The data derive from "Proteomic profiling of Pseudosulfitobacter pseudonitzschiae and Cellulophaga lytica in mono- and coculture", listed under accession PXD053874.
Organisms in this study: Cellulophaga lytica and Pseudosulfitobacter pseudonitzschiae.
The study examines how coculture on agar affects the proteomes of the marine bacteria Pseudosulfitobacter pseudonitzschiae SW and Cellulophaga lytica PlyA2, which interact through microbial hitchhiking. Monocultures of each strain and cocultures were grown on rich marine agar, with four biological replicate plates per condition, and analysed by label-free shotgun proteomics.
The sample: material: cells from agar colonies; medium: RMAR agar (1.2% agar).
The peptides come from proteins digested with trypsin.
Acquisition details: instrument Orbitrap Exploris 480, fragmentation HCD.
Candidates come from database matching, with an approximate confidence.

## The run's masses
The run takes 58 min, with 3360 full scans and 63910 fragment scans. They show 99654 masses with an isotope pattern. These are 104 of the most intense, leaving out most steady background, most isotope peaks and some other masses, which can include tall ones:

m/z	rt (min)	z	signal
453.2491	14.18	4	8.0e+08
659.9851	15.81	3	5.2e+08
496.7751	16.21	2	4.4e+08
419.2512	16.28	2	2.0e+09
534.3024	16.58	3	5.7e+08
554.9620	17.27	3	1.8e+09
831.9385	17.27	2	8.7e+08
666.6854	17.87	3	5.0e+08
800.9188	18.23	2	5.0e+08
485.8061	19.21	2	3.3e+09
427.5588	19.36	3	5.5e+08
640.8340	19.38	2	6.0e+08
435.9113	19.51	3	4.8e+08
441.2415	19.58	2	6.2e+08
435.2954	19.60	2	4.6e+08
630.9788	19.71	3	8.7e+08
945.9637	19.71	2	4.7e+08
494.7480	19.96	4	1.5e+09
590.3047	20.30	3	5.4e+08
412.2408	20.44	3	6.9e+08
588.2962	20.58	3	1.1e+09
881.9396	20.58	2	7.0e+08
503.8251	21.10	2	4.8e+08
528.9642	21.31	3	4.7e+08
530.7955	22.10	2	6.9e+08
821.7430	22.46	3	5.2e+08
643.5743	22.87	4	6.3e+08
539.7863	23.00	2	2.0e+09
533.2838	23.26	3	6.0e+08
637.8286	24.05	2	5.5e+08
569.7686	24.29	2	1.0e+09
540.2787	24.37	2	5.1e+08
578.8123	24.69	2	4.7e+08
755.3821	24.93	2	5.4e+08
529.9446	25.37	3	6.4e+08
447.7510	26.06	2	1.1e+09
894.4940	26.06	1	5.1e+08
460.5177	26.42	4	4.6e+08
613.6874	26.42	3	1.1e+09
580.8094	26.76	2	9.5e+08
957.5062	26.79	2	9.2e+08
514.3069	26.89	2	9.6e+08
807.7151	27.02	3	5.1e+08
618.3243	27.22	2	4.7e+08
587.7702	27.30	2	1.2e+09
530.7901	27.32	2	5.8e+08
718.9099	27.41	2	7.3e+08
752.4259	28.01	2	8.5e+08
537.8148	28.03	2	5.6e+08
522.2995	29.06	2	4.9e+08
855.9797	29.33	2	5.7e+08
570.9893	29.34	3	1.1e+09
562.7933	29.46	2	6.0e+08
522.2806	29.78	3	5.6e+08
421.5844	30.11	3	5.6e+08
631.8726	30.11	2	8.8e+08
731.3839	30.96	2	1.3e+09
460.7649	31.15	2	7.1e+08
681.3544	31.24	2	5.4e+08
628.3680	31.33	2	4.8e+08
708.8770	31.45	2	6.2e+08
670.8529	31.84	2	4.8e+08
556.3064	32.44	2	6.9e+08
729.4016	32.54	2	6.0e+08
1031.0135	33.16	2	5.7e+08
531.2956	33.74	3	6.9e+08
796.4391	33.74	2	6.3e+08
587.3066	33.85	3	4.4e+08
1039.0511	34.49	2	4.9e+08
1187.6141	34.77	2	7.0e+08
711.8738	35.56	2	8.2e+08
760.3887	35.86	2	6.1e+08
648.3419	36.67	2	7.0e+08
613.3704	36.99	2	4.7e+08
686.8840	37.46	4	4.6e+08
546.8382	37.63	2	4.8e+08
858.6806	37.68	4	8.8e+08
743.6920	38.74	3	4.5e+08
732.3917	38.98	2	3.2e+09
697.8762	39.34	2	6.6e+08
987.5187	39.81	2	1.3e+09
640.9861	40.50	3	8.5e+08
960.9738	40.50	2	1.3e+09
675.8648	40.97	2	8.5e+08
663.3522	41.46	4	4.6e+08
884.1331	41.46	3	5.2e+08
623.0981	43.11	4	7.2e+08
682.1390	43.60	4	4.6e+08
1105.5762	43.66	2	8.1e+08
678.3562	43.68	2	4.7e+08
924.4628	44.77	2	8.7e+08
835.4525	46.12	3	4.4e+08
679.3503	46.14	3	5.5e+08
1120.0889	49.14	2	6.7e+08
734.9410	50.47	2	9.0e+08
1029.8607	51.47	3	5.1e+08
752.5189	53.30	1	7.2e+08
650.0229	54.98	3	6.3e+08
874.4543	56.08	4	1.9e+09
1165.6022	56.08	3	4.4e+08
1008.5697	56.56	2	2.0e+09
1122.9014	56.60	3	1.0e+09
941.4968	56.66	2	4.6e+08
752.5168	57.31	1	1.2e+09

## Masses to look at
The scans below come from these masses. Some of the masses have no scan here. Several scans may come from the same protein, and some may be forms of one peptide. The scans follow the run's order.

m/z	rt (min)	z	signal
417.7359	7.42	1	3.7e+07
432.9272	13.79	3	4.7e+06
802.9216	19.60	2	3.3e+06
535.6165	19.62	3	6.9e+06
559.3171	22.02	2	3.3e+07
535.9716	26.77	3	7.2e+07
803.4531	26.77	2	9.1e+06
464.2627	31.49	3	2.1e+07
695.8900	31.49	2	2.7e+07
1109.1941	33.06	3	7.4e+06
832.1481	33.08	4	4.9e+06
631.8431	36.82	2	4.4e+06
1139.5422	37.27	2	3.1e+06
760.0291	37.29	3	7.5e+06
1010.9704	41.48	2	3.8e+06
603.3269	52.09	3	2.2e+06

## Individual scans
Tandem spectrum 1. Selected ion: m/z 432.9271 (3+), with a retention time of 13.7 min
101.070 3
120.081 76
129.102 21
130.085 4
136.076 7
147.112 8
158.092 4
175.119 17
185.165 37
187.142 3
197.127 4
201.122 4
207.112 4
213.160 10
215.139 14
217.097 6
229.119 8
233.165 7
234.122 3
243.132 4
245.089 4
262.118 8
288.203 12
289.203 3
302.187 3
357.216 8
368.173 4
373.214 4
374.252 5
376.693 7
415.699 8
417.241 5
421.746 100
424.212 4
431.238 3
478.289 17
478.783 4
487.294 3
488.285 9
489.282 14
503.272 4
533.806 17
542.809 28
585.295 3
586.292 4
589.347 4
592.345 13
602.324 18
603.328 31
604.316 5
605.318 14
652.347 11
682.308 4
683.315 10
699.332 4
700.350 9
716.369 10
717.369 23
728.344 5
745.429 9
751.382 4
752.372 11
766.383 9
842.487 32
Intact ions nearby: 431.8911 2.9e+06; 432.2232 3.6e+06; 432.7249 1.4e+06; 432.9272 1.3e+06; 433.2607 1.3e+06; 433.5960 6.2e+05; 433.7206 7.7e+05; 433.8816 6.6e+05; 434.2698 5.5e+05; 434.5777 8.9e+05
Marked peaks: 158.09 (y1-NH3); 175.12 (y1); 185.17 (a2); 213.16 (b2); 288.20 (y2); 488.29 (y4); 533.81 (y9-H2O++); 542.81 (y9++); 592.35 (y10++)
ID: LVTRPEIEALR
Conf.: moderate
Lower-ranked matches: none

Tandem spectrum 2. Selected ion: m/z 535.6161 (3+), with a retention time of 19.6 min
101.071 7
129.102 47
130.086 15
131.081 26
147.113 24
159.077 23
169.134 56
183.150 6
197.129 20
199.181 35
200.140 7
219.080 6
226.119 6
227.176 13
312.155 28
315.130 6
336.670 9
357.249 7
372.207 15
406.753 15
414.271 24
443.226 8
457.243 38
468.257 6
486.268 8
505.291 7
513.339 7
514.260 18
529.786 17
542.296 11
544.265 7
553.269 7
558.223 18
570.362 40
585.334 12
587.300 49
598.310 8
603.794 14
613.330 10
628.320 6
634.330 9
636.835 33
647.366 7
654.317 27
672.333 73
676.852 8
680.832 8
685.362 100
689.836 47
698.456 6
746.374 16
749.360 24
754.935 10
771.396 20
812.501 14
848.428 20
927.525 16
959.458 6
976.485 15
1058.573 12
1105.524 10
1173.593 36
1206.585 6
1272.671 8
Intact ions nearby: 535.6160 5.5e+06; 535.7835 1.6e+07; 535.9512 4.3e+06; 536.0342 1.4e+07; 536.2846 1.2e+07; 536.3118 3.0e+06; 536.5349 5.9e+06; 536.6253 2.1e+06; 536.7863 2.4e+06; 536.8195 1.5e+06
Marked peaks: 101.07 (imm Q); 129.10 (y1-H2O); 130.09 (y1-NH3); 147.11 (y1); 199.18 (a2); 200.14 (y2-H2O); 227.18 (b2); 505.29 (y4); 544.27 (y9-H2O++); 553.27 (y9++); 603.79 (y10++); 634.33 (y5); 654.32 (y11++); 680.83 (y12-H2O++); 689.84 (y12++); 746.37 (y13++); 749.36 (y6); 848.43 (y7); 959.46 (y8-NH3); 976.49 (y8); 1105.52 (y9); 1206.59 (y10)
ID: ILATTEQVDEMRAK
Conf.: very strong
Lower-ranked matches: none
Looks chimeric with: SAAKQEGVPVDMDNKGVGPIK (4+), giving 159.08 (b2); 357.25 (y3); 414.27 (y4); 486.27 (b5); 513.34 (y5); 570.36 (y6); 672.33 (b7); 698.46 (y7); 771.40 (b8); 812.50 (y8); 927.53 (y9); 1058.57 (y10); 1173.59 (y11)

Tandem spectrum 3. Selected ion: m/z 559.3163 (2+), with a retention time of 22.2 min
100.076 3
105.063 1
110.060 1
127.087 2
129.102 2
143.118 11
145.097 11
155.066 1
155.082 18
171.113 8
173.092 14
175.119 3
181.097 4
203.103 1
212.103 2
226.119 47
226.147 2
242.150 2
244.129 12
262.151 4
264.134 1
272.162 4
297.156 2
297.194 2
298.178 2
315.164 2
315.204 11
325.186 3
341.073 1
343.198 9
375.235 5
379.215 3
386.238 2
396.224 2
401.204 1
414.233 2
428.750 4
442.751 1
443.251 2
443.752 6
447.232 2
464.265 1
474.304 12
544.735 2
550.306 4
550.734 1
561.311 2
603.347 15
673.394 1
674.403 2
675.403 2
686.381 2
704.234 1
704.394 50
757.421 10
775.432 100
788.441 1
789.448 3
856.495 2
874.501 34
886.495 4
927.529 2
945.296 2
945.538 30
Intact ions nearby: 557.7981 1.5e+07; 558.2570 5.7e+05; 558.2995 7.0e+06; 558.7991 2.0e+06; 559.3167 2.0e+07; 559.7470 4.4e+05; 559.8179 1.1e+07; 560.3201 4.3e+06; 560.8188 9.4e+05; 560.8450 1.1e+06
Marked peaks: 143.12 (AV-CO internal); 145.10 (a2); 155.08 (b2-H2O); 171.11 (AV internal); 173.09 (b2); 175.12 (y1); 226.12 (b3-H2O); 242.15 (AVA internal); 244.13 (b3); 262.15 (y2); 272.16 (TAV internal); 315.20 (a4); 325.19 (b4-H2O); 343.20 (b4); 375.24 (y3); 379.22 (y7-H2O++); 386.24 (a5); 396.22 (b5-H2O); 401.20 (VATE internal); 414.23 (b5); 428.75 (y8-H2O++); 443.25 (TEVL internal); 464.27 (y9-H2O++); 474.30 (y4); 550.31 (precursor-H2O++); 603.35 (y5); 686.38 (y6-H2O); 704.39 (y6); 757.42 (y7-H2O); 775.43 (y7); 856.50 (y8-H2O); 874.50 (y8); 927.53 (y9-H2O); 945.54 (y9)
ID: ATAVATEVLSR
Conf.: very strong
Lower-ranked matches: none

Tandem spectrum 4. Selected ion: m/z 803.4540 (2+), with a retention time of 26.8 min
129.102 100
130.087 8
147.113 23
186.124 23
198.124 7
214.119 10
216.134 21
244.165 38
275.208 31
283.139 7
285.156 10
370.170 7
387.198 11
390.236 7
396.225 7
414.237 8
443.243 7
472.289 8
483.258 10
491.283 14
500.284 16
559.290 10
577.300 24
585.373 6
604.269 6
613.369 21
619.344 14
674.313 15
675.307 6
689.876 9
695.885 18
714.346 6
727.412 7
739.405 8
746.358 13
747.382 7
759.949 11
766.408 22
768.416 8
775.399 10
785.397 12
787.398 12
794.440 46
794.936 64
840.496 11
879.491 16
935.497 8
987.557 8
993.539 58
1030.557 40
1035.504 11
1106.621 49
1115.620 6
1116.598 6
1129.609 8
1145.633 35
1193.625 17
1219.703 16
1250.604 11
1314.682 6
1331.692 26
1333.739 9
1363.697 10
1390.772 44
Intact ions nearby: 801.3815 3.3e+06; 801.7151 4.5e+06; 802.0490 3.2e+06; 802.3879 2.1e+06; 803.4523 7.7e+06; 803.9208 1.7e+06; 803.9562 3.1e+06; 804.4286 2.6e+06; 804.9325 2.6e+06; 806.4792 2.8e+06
Marked peaks: 129.10 (y1-H2O); 130.09 (y1-NH3); 147.11 (y1); 186.12 (KG internal); 198.12 (b2-H2O); 216.13 (b2); 275.21 (y2); 285.16 (GNL internal); 370.17 (b4-NH3); 387.20 (b4); 390.24 (y3); 472.29 (a5); 483.26 (b5-NH3); 491.28 (y4); 500.28 (b5); 585.37 (a6); 613.37 (b6); 619.34 (y5); 695.89 (y12++); 727.41 (b7); 766.41 (y6); 794.44 (precursor-H2O++); 794.94 (precursor-NH3++); 840.50 (b8); 879.49 (y7); 987.56 (b9); 993.54 (y8); 1106.62 (y9); 1115.62 (b10); 1219.70 (y10); 1314.68 (b12-NH3); 1331.69 (b12); 1333.74 (y11); 1390.77 (y12)
ID: SKGNLINLFQTDKK
Conf.: very strong
Lower-ranked matches: none

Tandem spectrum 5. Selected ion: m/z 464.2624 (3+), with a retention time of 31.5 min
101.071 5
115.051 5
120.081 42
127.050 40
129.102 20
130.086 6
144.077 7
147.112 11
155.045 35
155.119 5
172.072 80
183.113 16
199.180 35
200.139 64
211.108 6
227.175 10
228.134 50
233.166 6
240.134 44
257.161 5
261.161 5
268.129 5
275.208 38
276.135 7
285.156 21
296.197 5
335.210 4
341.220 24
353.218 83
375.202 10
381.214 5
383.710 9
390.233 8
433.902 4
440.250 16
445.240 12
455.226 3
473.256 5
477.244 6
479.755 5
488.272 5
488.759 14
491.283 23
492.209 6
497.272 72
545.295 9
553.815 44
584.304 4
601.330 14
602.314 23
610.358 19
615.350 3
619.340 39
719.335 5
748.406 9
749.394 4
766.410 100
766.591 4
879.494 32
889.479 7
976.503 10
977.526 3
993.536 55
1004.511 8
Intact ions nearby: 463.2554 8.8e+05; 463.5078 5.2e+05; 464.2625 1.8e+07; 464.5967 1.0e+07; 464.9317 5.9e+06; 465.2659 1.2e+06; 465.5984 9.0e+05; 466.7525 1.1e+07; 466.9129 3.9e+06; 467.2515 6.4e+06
Relative to scan 4, this peptide measures about 215.13 Da lighter. The peaks in common include scan 4's y1, y2, y3, y4, y5, y6, y7 and y8. Shifted by that mass: scan 4's b4 to 172.07 (b2 here), b5 to 285.16 (b3 here).
Marked peaks: 101.07 (imm Q); 120.08 (imm F); 129.10 (y1-H2O); 130.09 (y1-NH3); 144.08 (a2); 147.11 (y1); 155.05 (b2-NH3); 172.07 (b2); 199.18 (LI-CO internal); 200.14 (NL-CO internal); 227.18 (LI internal); 228.13 (NL internal); 233.17 (LF-CO internal); 257.16 (a3); 261.16 (LF internal); 268.13 (b3-NH3); 275.21 (y2); 276.14 (FQ internal); 285.16 (b3); 341.22 (NLI internal); 375.20 (NLF internal); 381.21 (b4-NH3); 383.71 (y6++); 390.23 (y3); 440.25 (y7++); 488.27 (y8-H2O++); 488.76 (y8-NH3++); 491.28 (y4); 492.21 (FQTD internal); 497.27 (y8++); 553.82 (y9++); 601.33 (y5-H2O); 602.31 (y5-NH3); 610.36 (y10++); 619.34 (y5); 748.41 (y6-H2O); 766.41 (y6); 879.49 (y7); 976.50 (y8-NH3); 993.54 (y8)
ID: GNLINLFQTDKK
Conf.: very strong
Lower-ranked matches: none

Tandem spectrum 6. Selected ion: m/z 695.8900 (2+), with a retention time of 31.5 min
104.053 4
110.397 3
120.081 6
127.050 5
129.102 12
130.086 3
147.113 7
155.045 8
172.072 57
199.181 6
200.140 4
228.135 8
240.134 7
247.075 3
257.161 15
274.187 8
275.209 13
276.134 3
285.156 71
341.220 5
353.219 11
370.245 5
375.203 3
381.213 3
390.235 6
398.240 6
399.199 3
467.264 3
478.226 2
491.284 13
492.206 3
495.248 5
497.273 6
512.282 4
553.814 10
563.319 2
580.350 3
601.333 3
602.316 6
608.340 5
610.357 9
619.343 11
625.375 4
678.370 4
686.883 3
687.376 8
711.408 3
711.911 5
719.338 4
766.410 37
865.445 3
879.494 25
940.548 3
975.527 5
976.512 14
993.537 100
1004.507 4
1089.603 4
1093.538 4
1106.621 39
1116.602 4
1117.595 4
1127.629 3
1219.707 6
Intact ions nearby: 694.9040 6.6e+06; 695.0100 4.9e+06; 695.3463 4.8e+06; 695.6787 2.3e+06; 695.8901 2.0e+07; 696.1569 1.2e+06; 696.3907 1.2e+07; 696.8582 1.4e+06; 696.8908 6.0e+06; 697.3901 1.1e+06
The same neutral mass as scan 5, at another charge and at about the same time. Recurring here: that scan's y4, y5, y6, y7, y8, y8++, y9++ and y10++.
Marked peaks: 120.08 (imm F); 129.10 (y1-H2O); 130.09 (y1-NH3); 147.11 (y1); 155.05 (b2-NH3); 172.07 (b2); 200.14 (NL-CO internal); 228.14 (NL internal); 257.16 (a3); 275.21 (y2); 276.13 (FQ internal); 285.16 (b3); 341.22 (NLI internal); 370.25 (a4); 375.20 (NLF internal); 381.21 (b4-NH3); 390.24 (y3); 398.24 (b4); 491.28 (y4); 492.21 (FQTD internal); 497.27 (y8++); 512.28 (b5); 553.81 (y9++); 601.33 (y5-H2O); 602.32 (y5-NH3); 608.34 (b6-NH3); 610.36 (y10++); 619.34 (y5); 686.88 (precursor-H2O++); 687.38 (precursor-NH3++); 766.41 (y6); 879.49 (y7); 975.53 (y8-H2O); 976.51 (y8-NH3); 993.54 (y8); 1089.60 (y9-NH3); 1106.62 (y9); 1219.71 (y10)
ID: GNLINLFQTDKK
Conf.: very strong
Lower-ranked matches: none

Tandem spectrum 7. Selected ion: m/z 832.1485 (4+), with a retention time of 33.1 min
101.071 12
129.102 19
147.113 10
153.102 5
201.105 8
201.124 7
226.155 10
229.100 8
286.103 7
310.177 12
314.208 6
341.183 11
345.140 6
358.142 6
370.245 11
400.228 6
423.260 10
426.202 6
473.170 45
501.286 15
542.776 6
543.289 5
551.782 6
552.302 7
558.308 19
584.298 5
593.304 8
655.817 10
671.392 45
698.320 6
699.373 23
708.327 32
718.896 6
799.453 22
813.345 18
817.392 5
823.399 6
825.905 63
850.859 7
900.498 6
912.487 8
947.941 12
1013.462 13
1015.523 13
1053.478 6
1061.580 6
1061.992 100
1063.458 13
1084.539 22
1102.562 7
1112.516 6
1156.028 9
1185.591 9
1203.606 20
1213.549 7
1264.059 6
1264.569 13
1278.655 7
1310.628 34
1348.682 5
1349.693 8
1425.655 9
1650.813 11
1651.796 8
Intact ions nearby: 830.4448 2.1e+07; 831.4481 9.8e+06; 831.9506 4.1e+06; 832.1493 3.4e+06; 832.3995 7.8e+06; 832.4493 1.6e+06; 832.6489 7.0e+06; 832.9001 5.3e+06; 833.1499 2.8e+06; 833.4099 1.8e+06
Marked peaks: 101.07 (imm Q); 129.10 (y1-H2O); 147.11 (y1); 201.11 (PM-CO internal); 226.16 (PK internal); 229.10 (PM internal); 310.18 (y2); 341.18 (y5-H2O++); 345.14 (QTD internal); 358.14 (PME internal); 370.25 (b3); 400.23 (b7++); 423.26 (y3); 473.17 (PMED internal); 501.29 (b4); 551.78 (b10++); 552.30 (y4); 558.31 (b5); 593.30 (b11-H2O++); 655.82 (y11++); 671.39 (b6); 698.32 (PMEDPK internal); 699.37 (y5); 708.33 (y18+++); 799.45 (b7); 817.39 (y14-NH3++); 825.91 (y14++); 900.50 (b8); 912.49 (y7); 947.94 (y16++); 1013.46 (y17++); 1015.52 (b9); 1053.48 (y18-NH3++); 1061.99 (y18++); 1084.54 (y9); 1102.56 (b10); 1112.52 (y19++); 1156.03 (y20++); 1185.59 (b11-H2O); 1203.61 (b11); 1213.55 (y21++); 1264.06 (y22++); 1264.57 (b23++); 1310.63 (y11); 1425.66 (y12); 1650.81 (y14)
ID: KQIMGIQTDSTPMEDPKDPEGDNVFELYK
Conf.: very strong
Lower-ranked matches: none

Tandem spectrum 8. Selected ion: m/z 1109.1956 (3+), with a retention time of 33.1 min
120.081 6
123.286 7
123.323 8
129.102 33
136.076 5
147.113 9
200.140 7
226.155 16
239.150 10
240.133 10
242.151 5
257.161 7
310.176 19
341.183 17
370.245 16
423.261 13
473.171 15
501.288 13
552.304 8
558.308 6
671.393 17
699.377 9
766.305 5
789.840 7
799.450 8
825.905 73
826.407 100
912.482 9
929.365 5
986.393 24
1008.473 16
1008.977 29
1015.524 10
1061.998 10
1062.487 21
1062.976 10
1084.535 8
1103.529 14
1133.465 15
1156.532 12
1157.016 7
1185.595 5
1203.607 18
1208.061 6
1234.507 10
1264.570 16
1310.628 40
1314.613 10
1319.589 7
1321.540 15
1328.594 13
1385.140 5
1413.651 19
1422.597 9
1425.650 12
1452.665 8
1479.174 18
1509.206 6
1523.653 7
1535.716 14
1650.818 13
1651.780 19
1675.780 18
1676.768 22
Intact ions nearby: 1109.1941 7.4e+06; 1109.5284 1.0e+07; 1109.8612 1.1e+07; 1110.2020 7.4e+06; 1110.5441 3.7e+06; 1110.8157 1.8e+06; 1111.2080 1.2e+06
The same neutral mass as scan 7, in a different charge state and at about the same time. The peaks in common include scan 7's y5, y7, y9, y11, y12, y14, y14++ and y18++.
Marked peaks: 120.08 (b2-H2O++); 129.10 (y1-H2O); 136.08 (imm Y); 147.11 (y1); 226.16 (PK internal); 239.15 (b2-H2O); 240.13 (b2-NH3); 242.15 (QI internal); 257.16 (b2); 310.18 (y2); 341.18 (y5-H2O++); 370.25 (b3); 423.26 (y3); 473.17 (PMED internal); 501.29 (b4); 552.30 (y4); 558.31 (b5); 671.39 (b6); 699.38 (y5); 799.45 (b7); 825.91 (y14++); 826.41 (y14++ iso1); 912.48 (y7); 1008.47 (b18++); 1008.98 (b18++ iso1); 1015.52 (b9); 1062.00 (y18++); 1084.54 (y9); 1103.53 (precursor-NH3+++); 1185.60 (b11-H2O); 1203.61 (b11); 1264.57 (b23++); 1310.63 (y11); 1319.59 (y23-NH3++); 1425.65 (y12); 1650.82 (y14); 1675.78 (b15)
ID: KQIMGIQTDSTPMEDPKDPEGDNVFELYK
Conf.: very strong
Lower-ranked matches: none

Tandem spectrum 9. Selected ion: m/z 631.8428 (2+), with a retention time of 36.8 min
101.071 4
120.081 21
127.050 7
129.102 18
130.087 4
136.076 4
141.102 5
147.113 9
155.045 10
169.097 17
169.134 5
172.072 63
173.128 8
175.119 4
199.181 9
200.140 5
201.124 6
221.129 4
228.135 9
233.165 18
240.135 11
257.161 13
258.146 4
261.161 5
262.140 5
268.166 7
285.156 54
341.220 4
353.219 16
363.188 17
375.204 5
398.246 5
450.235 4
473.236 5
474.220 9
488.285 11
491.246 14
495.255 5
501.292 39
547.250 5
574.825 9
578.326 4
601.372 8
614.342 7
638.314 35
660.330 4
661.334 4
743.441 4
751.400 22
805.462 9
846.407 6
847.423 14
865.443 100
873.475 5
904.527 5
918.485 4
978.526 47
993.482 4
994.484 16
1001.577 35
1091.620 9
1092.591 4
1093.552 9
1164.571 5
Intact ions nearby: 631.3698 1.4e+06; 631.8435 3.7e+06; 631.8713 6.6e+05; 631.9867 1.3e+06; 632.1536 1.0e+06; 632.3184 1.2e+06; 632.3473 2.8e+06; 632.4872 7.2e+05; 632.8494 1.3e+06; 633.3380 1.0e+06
Against scan 5, the neutral mass is about 128.09 Da lighter. Shared peaks include that scan's b2, b3 and y1. Shifted by that mass: that scan's y3 to 262.14 (y2 here), y4 to 363.19 (y3 here), y5 to 491.25 (y4 here), y6 to 638.31 (y5 here), y7 to 751.40 (y6 here).
Marked peaks: 101.07 (imm Q); 120.08 (imm F); 129.10 (y1-H2O); 130.09 (y1-NH3); 147.11 (y1); 155.05 (b2-NH3); 172.07 (b2); 200.14 (NL-CO internal); 228.14 (NL internal); 233.17 (LF-CO internal); 257.16 (a3); 261.16 (LF internal); 262.14 (y2); 285.16 (b3); 341.22 (NLI internal); 363.19 (y3); 375.20 (NLF internal); 473.24 (y4-H2O); 474.22 (y4-NH3); 488.29 (INLF internal); 491.25 (y4); 495.26 (b5-NH3); 638.31 (y5); 751.40 (y6); 865.44 (y7); 978.53 (y8); 1091.62 (y9)
ID: GNLINLFQTDK
Conf.: very strong
Lower-ranked matches: none

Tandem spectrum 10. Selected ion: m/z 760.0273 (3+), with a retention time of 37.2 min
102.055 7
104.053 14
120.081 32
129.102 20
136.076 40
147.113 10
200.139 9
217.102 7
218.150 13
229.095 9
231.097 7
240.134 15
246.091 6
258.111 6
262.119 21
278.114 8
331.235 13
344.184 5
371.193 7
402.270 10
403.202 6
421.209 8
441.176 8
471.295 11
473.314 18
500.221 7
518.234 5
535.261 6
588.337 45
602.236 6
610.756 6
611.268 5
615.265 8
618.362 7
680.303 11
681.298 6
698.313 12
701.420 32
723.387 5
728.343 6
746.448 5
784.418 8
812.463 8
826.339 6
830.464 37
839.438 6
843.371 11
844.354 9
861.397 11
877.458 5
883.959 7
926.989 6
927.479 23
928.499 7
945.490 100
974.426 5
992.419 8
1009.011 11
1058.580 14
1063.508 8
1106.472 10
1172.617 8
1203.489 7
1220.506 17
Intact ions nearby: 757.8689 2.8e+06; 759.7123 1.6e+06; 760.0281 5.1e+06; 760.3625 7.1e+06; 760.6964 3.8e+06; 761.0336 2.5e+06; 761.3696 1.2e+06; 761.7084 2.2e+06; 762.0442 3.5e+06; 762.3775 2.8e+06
Marked peaks: 102.06 (a1); 104.05 (imm M); 129.10 (y1-H2O); 136.08 (imm Y); 147.11 (y1); 200.14 (y2-H2O); 218.15 (y2); 229.10 (NN internal); 240.13 (b2-H2O); 246.09 (MN internal); 258.11 (DAA internal); 278.11 (YN internal); 331.24 (y3); 371.19 (IDAA internal); 402.27 (y4); 403.20 (b3-H2O); 421.21 (b3); 441.18 (YNY internal); 473.31 (y5); 588.34 (y6); 610.76 (b9++); 680.30 (b5-H2O); 698.31 (b5); 701.42 (y7); 830.46 (y8); 843.37 (b6-H2O); 844.35 (b6-NH3); 927.48 (y9-H2O); 945.49 (y9); 974.43 (b16++); 992.42 (b7); 1058.58 (y10); 1106.47 (b8); 1172.62 (y11); 1203.49 (b9-NH3); 1220.51 (b9)
ID: EKYNYYMNNLDEIDAALAK
Conf.: very strong
Lower-ranked matches: none

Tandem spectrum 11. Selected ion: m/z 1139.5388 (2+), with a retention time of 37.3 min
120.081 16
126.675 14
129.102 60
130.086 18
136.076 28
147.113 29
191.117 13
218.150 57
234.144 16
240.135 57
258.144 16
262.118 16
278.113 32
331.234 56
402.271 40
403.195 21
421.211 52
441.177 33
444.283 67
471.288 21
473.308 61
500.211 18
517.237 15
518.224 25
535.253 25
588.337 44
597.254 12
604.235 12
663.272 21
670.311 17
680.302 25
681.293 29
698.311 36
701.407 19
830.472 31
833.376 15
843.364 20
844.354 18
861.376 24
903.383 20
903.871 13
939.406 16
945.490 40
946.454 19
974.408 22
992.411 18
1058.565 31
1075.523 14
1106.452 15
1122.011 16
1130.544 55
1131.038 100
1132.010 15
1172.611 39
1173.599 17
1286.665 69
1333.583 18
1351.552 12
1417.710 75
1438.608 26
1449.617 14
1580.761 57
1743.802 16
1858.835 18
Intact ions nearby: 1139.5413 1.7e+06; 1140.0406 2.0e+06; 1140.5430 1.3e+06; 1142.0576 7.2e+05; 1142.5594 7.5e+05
Same neutral mass as scan 10, at another charge and at about the same time. Shared peaks include scan 10's y4, y5, y6, y7, y8, y9, y10 and y11.
Marked peaks: 129.10 (y1-H2O); 130.09 (y1-NH3); 136.08 (imm Y); 147.11 (y1); 218.15 (y2); 240.14 (b2-H2O); 258.14 (b2); 278.11 (YN internal); 331.23 (y3); 402.27 (y4); 403.20 (b3-H2O); 421.21 (b3); 441.18 (YNY internal); 473.31 (y5); 517.24 (b4-H2O); 518.22 (b4-NH3); 535.25 (b4); 588.34 (y6); 604.24 (YNYY internal); 680.30 (b5-H2O); 681.29 (b5-NH3); 698.31 (b5); 701.41 (y7); 830.47 (y8); 833.38 (a6); 843.36 (b6-H2O); 844.35 (b6-NH3); 861.38 (b6); 903.38 (b14++); 945.49 (y9); 974.41 (b16++); 992.41 (b7); 1058.57 (y10); 1106.45 (b8); 1130.54 (precursor-H2O++); 1131.04 (precursor-NH3++); 1172.61 (y11); 1286.67 (y12); 1333.58 (b10); 1417.71 (y13); 1580.76 (y14); 1743.80 (y15)
ID: EKYNYYMNNLDEIDAALAK
Conf.: very strong
Lower-ranked matches: none

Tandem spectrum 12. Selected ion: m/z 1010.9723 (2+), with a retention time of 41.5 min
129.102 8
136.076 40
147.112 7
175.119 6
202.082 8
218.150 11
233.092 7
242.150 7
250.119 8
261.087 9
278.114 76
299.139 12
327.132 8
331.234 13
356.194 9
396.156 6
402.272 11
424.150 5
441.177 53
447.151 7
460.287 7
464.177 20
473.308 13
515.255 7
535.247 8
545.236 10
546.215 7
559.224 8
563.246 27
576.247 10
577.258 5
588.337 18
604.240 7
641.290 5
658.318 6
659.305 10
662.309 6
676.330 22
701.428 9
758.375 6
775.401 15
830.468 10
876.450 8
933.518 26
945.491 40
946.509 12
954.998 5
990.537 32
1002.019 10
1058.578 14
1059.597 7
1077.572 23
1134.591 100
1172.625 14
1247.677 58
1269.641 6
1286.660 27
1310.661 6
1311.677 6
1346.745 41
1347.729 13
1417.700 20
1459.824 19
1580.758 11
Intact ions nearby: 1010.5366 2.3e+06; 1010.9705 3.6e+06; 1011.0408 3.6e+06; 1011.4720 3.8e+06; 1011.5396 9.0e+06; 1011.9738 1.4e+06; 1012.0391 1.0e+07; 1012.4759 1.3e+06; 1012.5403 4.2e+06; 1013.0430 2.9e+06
Compared with scan 10, the neutral mass is about 257.13 Da lighter. Shared peaks include scan 10's y3, y4, y5, y6, y8, y9, y10 and y11. Moved by the same mass: that scan's b5 to 441.18 (b3 here).
Marked peaks: 129.10 (y1-H2O); 136.08 (imm Y); 147.11 (y1); 218.15 (y2); 250.12 (a2); 261.09 (b2-NH3); 278.11 (b2); 299.14 (YY-CO internal); 327.13 (YY internal); 331.23 (y3); 402.27 (y4); 424.15 (b3-NH3); 441.18 (b3); 473.31 (y5); 576.25 (a4); 588.34 (y6); 604.24 (b4); 830.47 (y8); 945.49 (y9); 1058.58 (y10); 1172.63 (y11); 1269.64 (y12-NH3); 1286.66 (y12); 1417.70 (y13); 1580.76 (y14)
ID: YNYYMNNLDEIDAALAK
Conf.: very strong
Lower-ranked matches: none

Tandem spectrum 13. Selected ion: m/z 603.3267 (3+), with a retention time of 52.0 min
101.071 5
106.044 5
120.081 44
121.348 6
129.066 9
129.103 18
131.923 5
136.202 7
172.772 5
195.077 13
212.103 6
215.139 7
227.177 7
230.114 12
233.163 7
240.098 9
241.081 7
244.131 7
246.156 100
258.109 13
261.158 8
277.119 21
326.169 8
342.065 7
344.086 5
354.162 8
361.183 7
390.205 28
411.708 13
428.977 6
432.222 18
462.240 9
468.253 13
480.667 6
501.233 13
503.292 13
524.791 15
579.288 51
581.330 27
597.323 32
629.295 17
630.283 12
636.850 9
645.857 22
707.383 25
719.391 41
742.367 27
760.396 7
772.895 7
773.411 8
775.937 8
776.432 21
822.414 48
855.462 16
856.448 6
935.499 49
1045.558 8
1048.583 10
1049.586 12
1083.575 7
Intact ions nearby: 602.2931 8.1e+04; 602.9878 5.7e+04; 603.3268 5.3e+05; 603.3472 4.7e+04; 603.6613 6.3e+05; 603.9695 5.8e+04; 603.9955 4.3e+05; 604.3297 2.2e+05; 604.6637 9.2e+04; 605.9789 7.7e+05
Marked peaks: 101.07 (a1); 120.08 (imm F); 227.18 (LI internal); 230.11 (a2); 233.16 (LF-CO internal); 240.10 (b2-H2O); 241.08 (b2-NH3); 244.13 (DK internal); 246.16 (y2); 258.11 (b2); 261.16 (LF internal); 277.12 (FE internal); 354.16 (b3-NH3); 361.18 (y3); 390.21 (ELF internal); 411.71 (y7++); 432.22 (y4); 468.25 (y8++); 501.23 (b4-NH3); 524.79 (y9++); 579.29 (y5); 581.33 (y10++); 597.32 (precursor-H2O+++); 629.30 (b5-H2O); 630.28 (b5-NH3); 636.85 (y11-H2O++); 645.86 (y11++); 707.38 (y6); 719.39 (y12++); 742.37 (b6-H2O); 760.40 (b6); 772.90 (b13-H2O++); 775.94 (y13++); 822.41 (y7); 855.46 (b7-H2O); 856.45 (b7-NH3); 935.50 (y8); 1048.58 (y9); 1049.59 (y9 iso1); 1083.58 (b9-H2O)
ID: QELFELIIDKFADAR
Conf.: very strong
Lower-ranked matches: none

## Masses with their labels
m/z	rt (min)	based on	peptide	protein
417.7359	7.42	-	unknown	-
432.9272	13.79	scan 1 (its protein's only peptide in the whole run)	LVTRPEIEALR (uncertain)	dhbF, if the peptide is right (rests on one peptide)
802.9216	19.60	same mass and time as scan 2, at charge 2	ILATTEQVDEMRAK	Tryptophan--tRNA ligase (F0RHY5)
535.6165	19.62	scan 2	ILATTEQVDEMRAK	Tryptophan--tRNA ligase (F0RHY5)
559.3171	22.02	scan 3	ATAVATEVLSR	Tryptophan--tRNA ligase (F0RHY5)
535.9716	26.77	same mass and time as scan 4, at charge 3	SKGNLINLFQTDKK	Tryptophan--tRNA ligase (F0RHY5)
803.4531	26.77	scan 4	SKGNLINLFQTDKK	Tryptophan--tRNA ligase (F0RHY5)
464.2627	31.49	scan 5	GNLINLFQTDKK	Tryptophan--tRNA ligase (F0RHY5)
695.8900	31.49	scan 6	GNLINLFQTDKK	Tryptophan--tRNA ligase (F0RHY5)
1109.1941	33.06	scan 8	KQIMGIQTDSTPMEDPKDPEGDNVFELYK	Tryptophan--tRNA ligase (F0RHY5)
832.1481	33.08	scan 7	KQIMGIQTDSTPMEDPKDPEGDNVFELYK	Tryptophan--tRNA ligase (F0RHY5)
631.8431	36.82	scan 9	GNLINLFQTDK	Tryptophan--tRNA ligase (F0RHY5)
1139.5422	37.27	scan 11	EKYNYYMNNLDEIDAALAK	Tryptophan--tRNA ligase (F0RHY5)
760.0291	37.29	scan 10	EKYNYYMNNLDEIDAALAK	Tryptophan--tRNA ligase (F0RHY5)
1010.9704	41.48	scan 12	YNYYMNNLDEIDAALAK	Tryptophan--tRNA ligase (F0RHY5)
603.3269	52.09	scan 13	QELFELIIDKFADAR	Tryptophan--tRNA ligase (F0RHY5)

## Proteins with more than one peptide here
- Scans 2, 3, 4, 5, 6, 7, 8, 9, 10, 11, 12 and 13: 9 peptides of Tryptophan--tRNA ligase (Celly_1422, F0RHY5). These scans cover residues 196-209, 212-254, 267-300 and 305-315 of its 322 residues.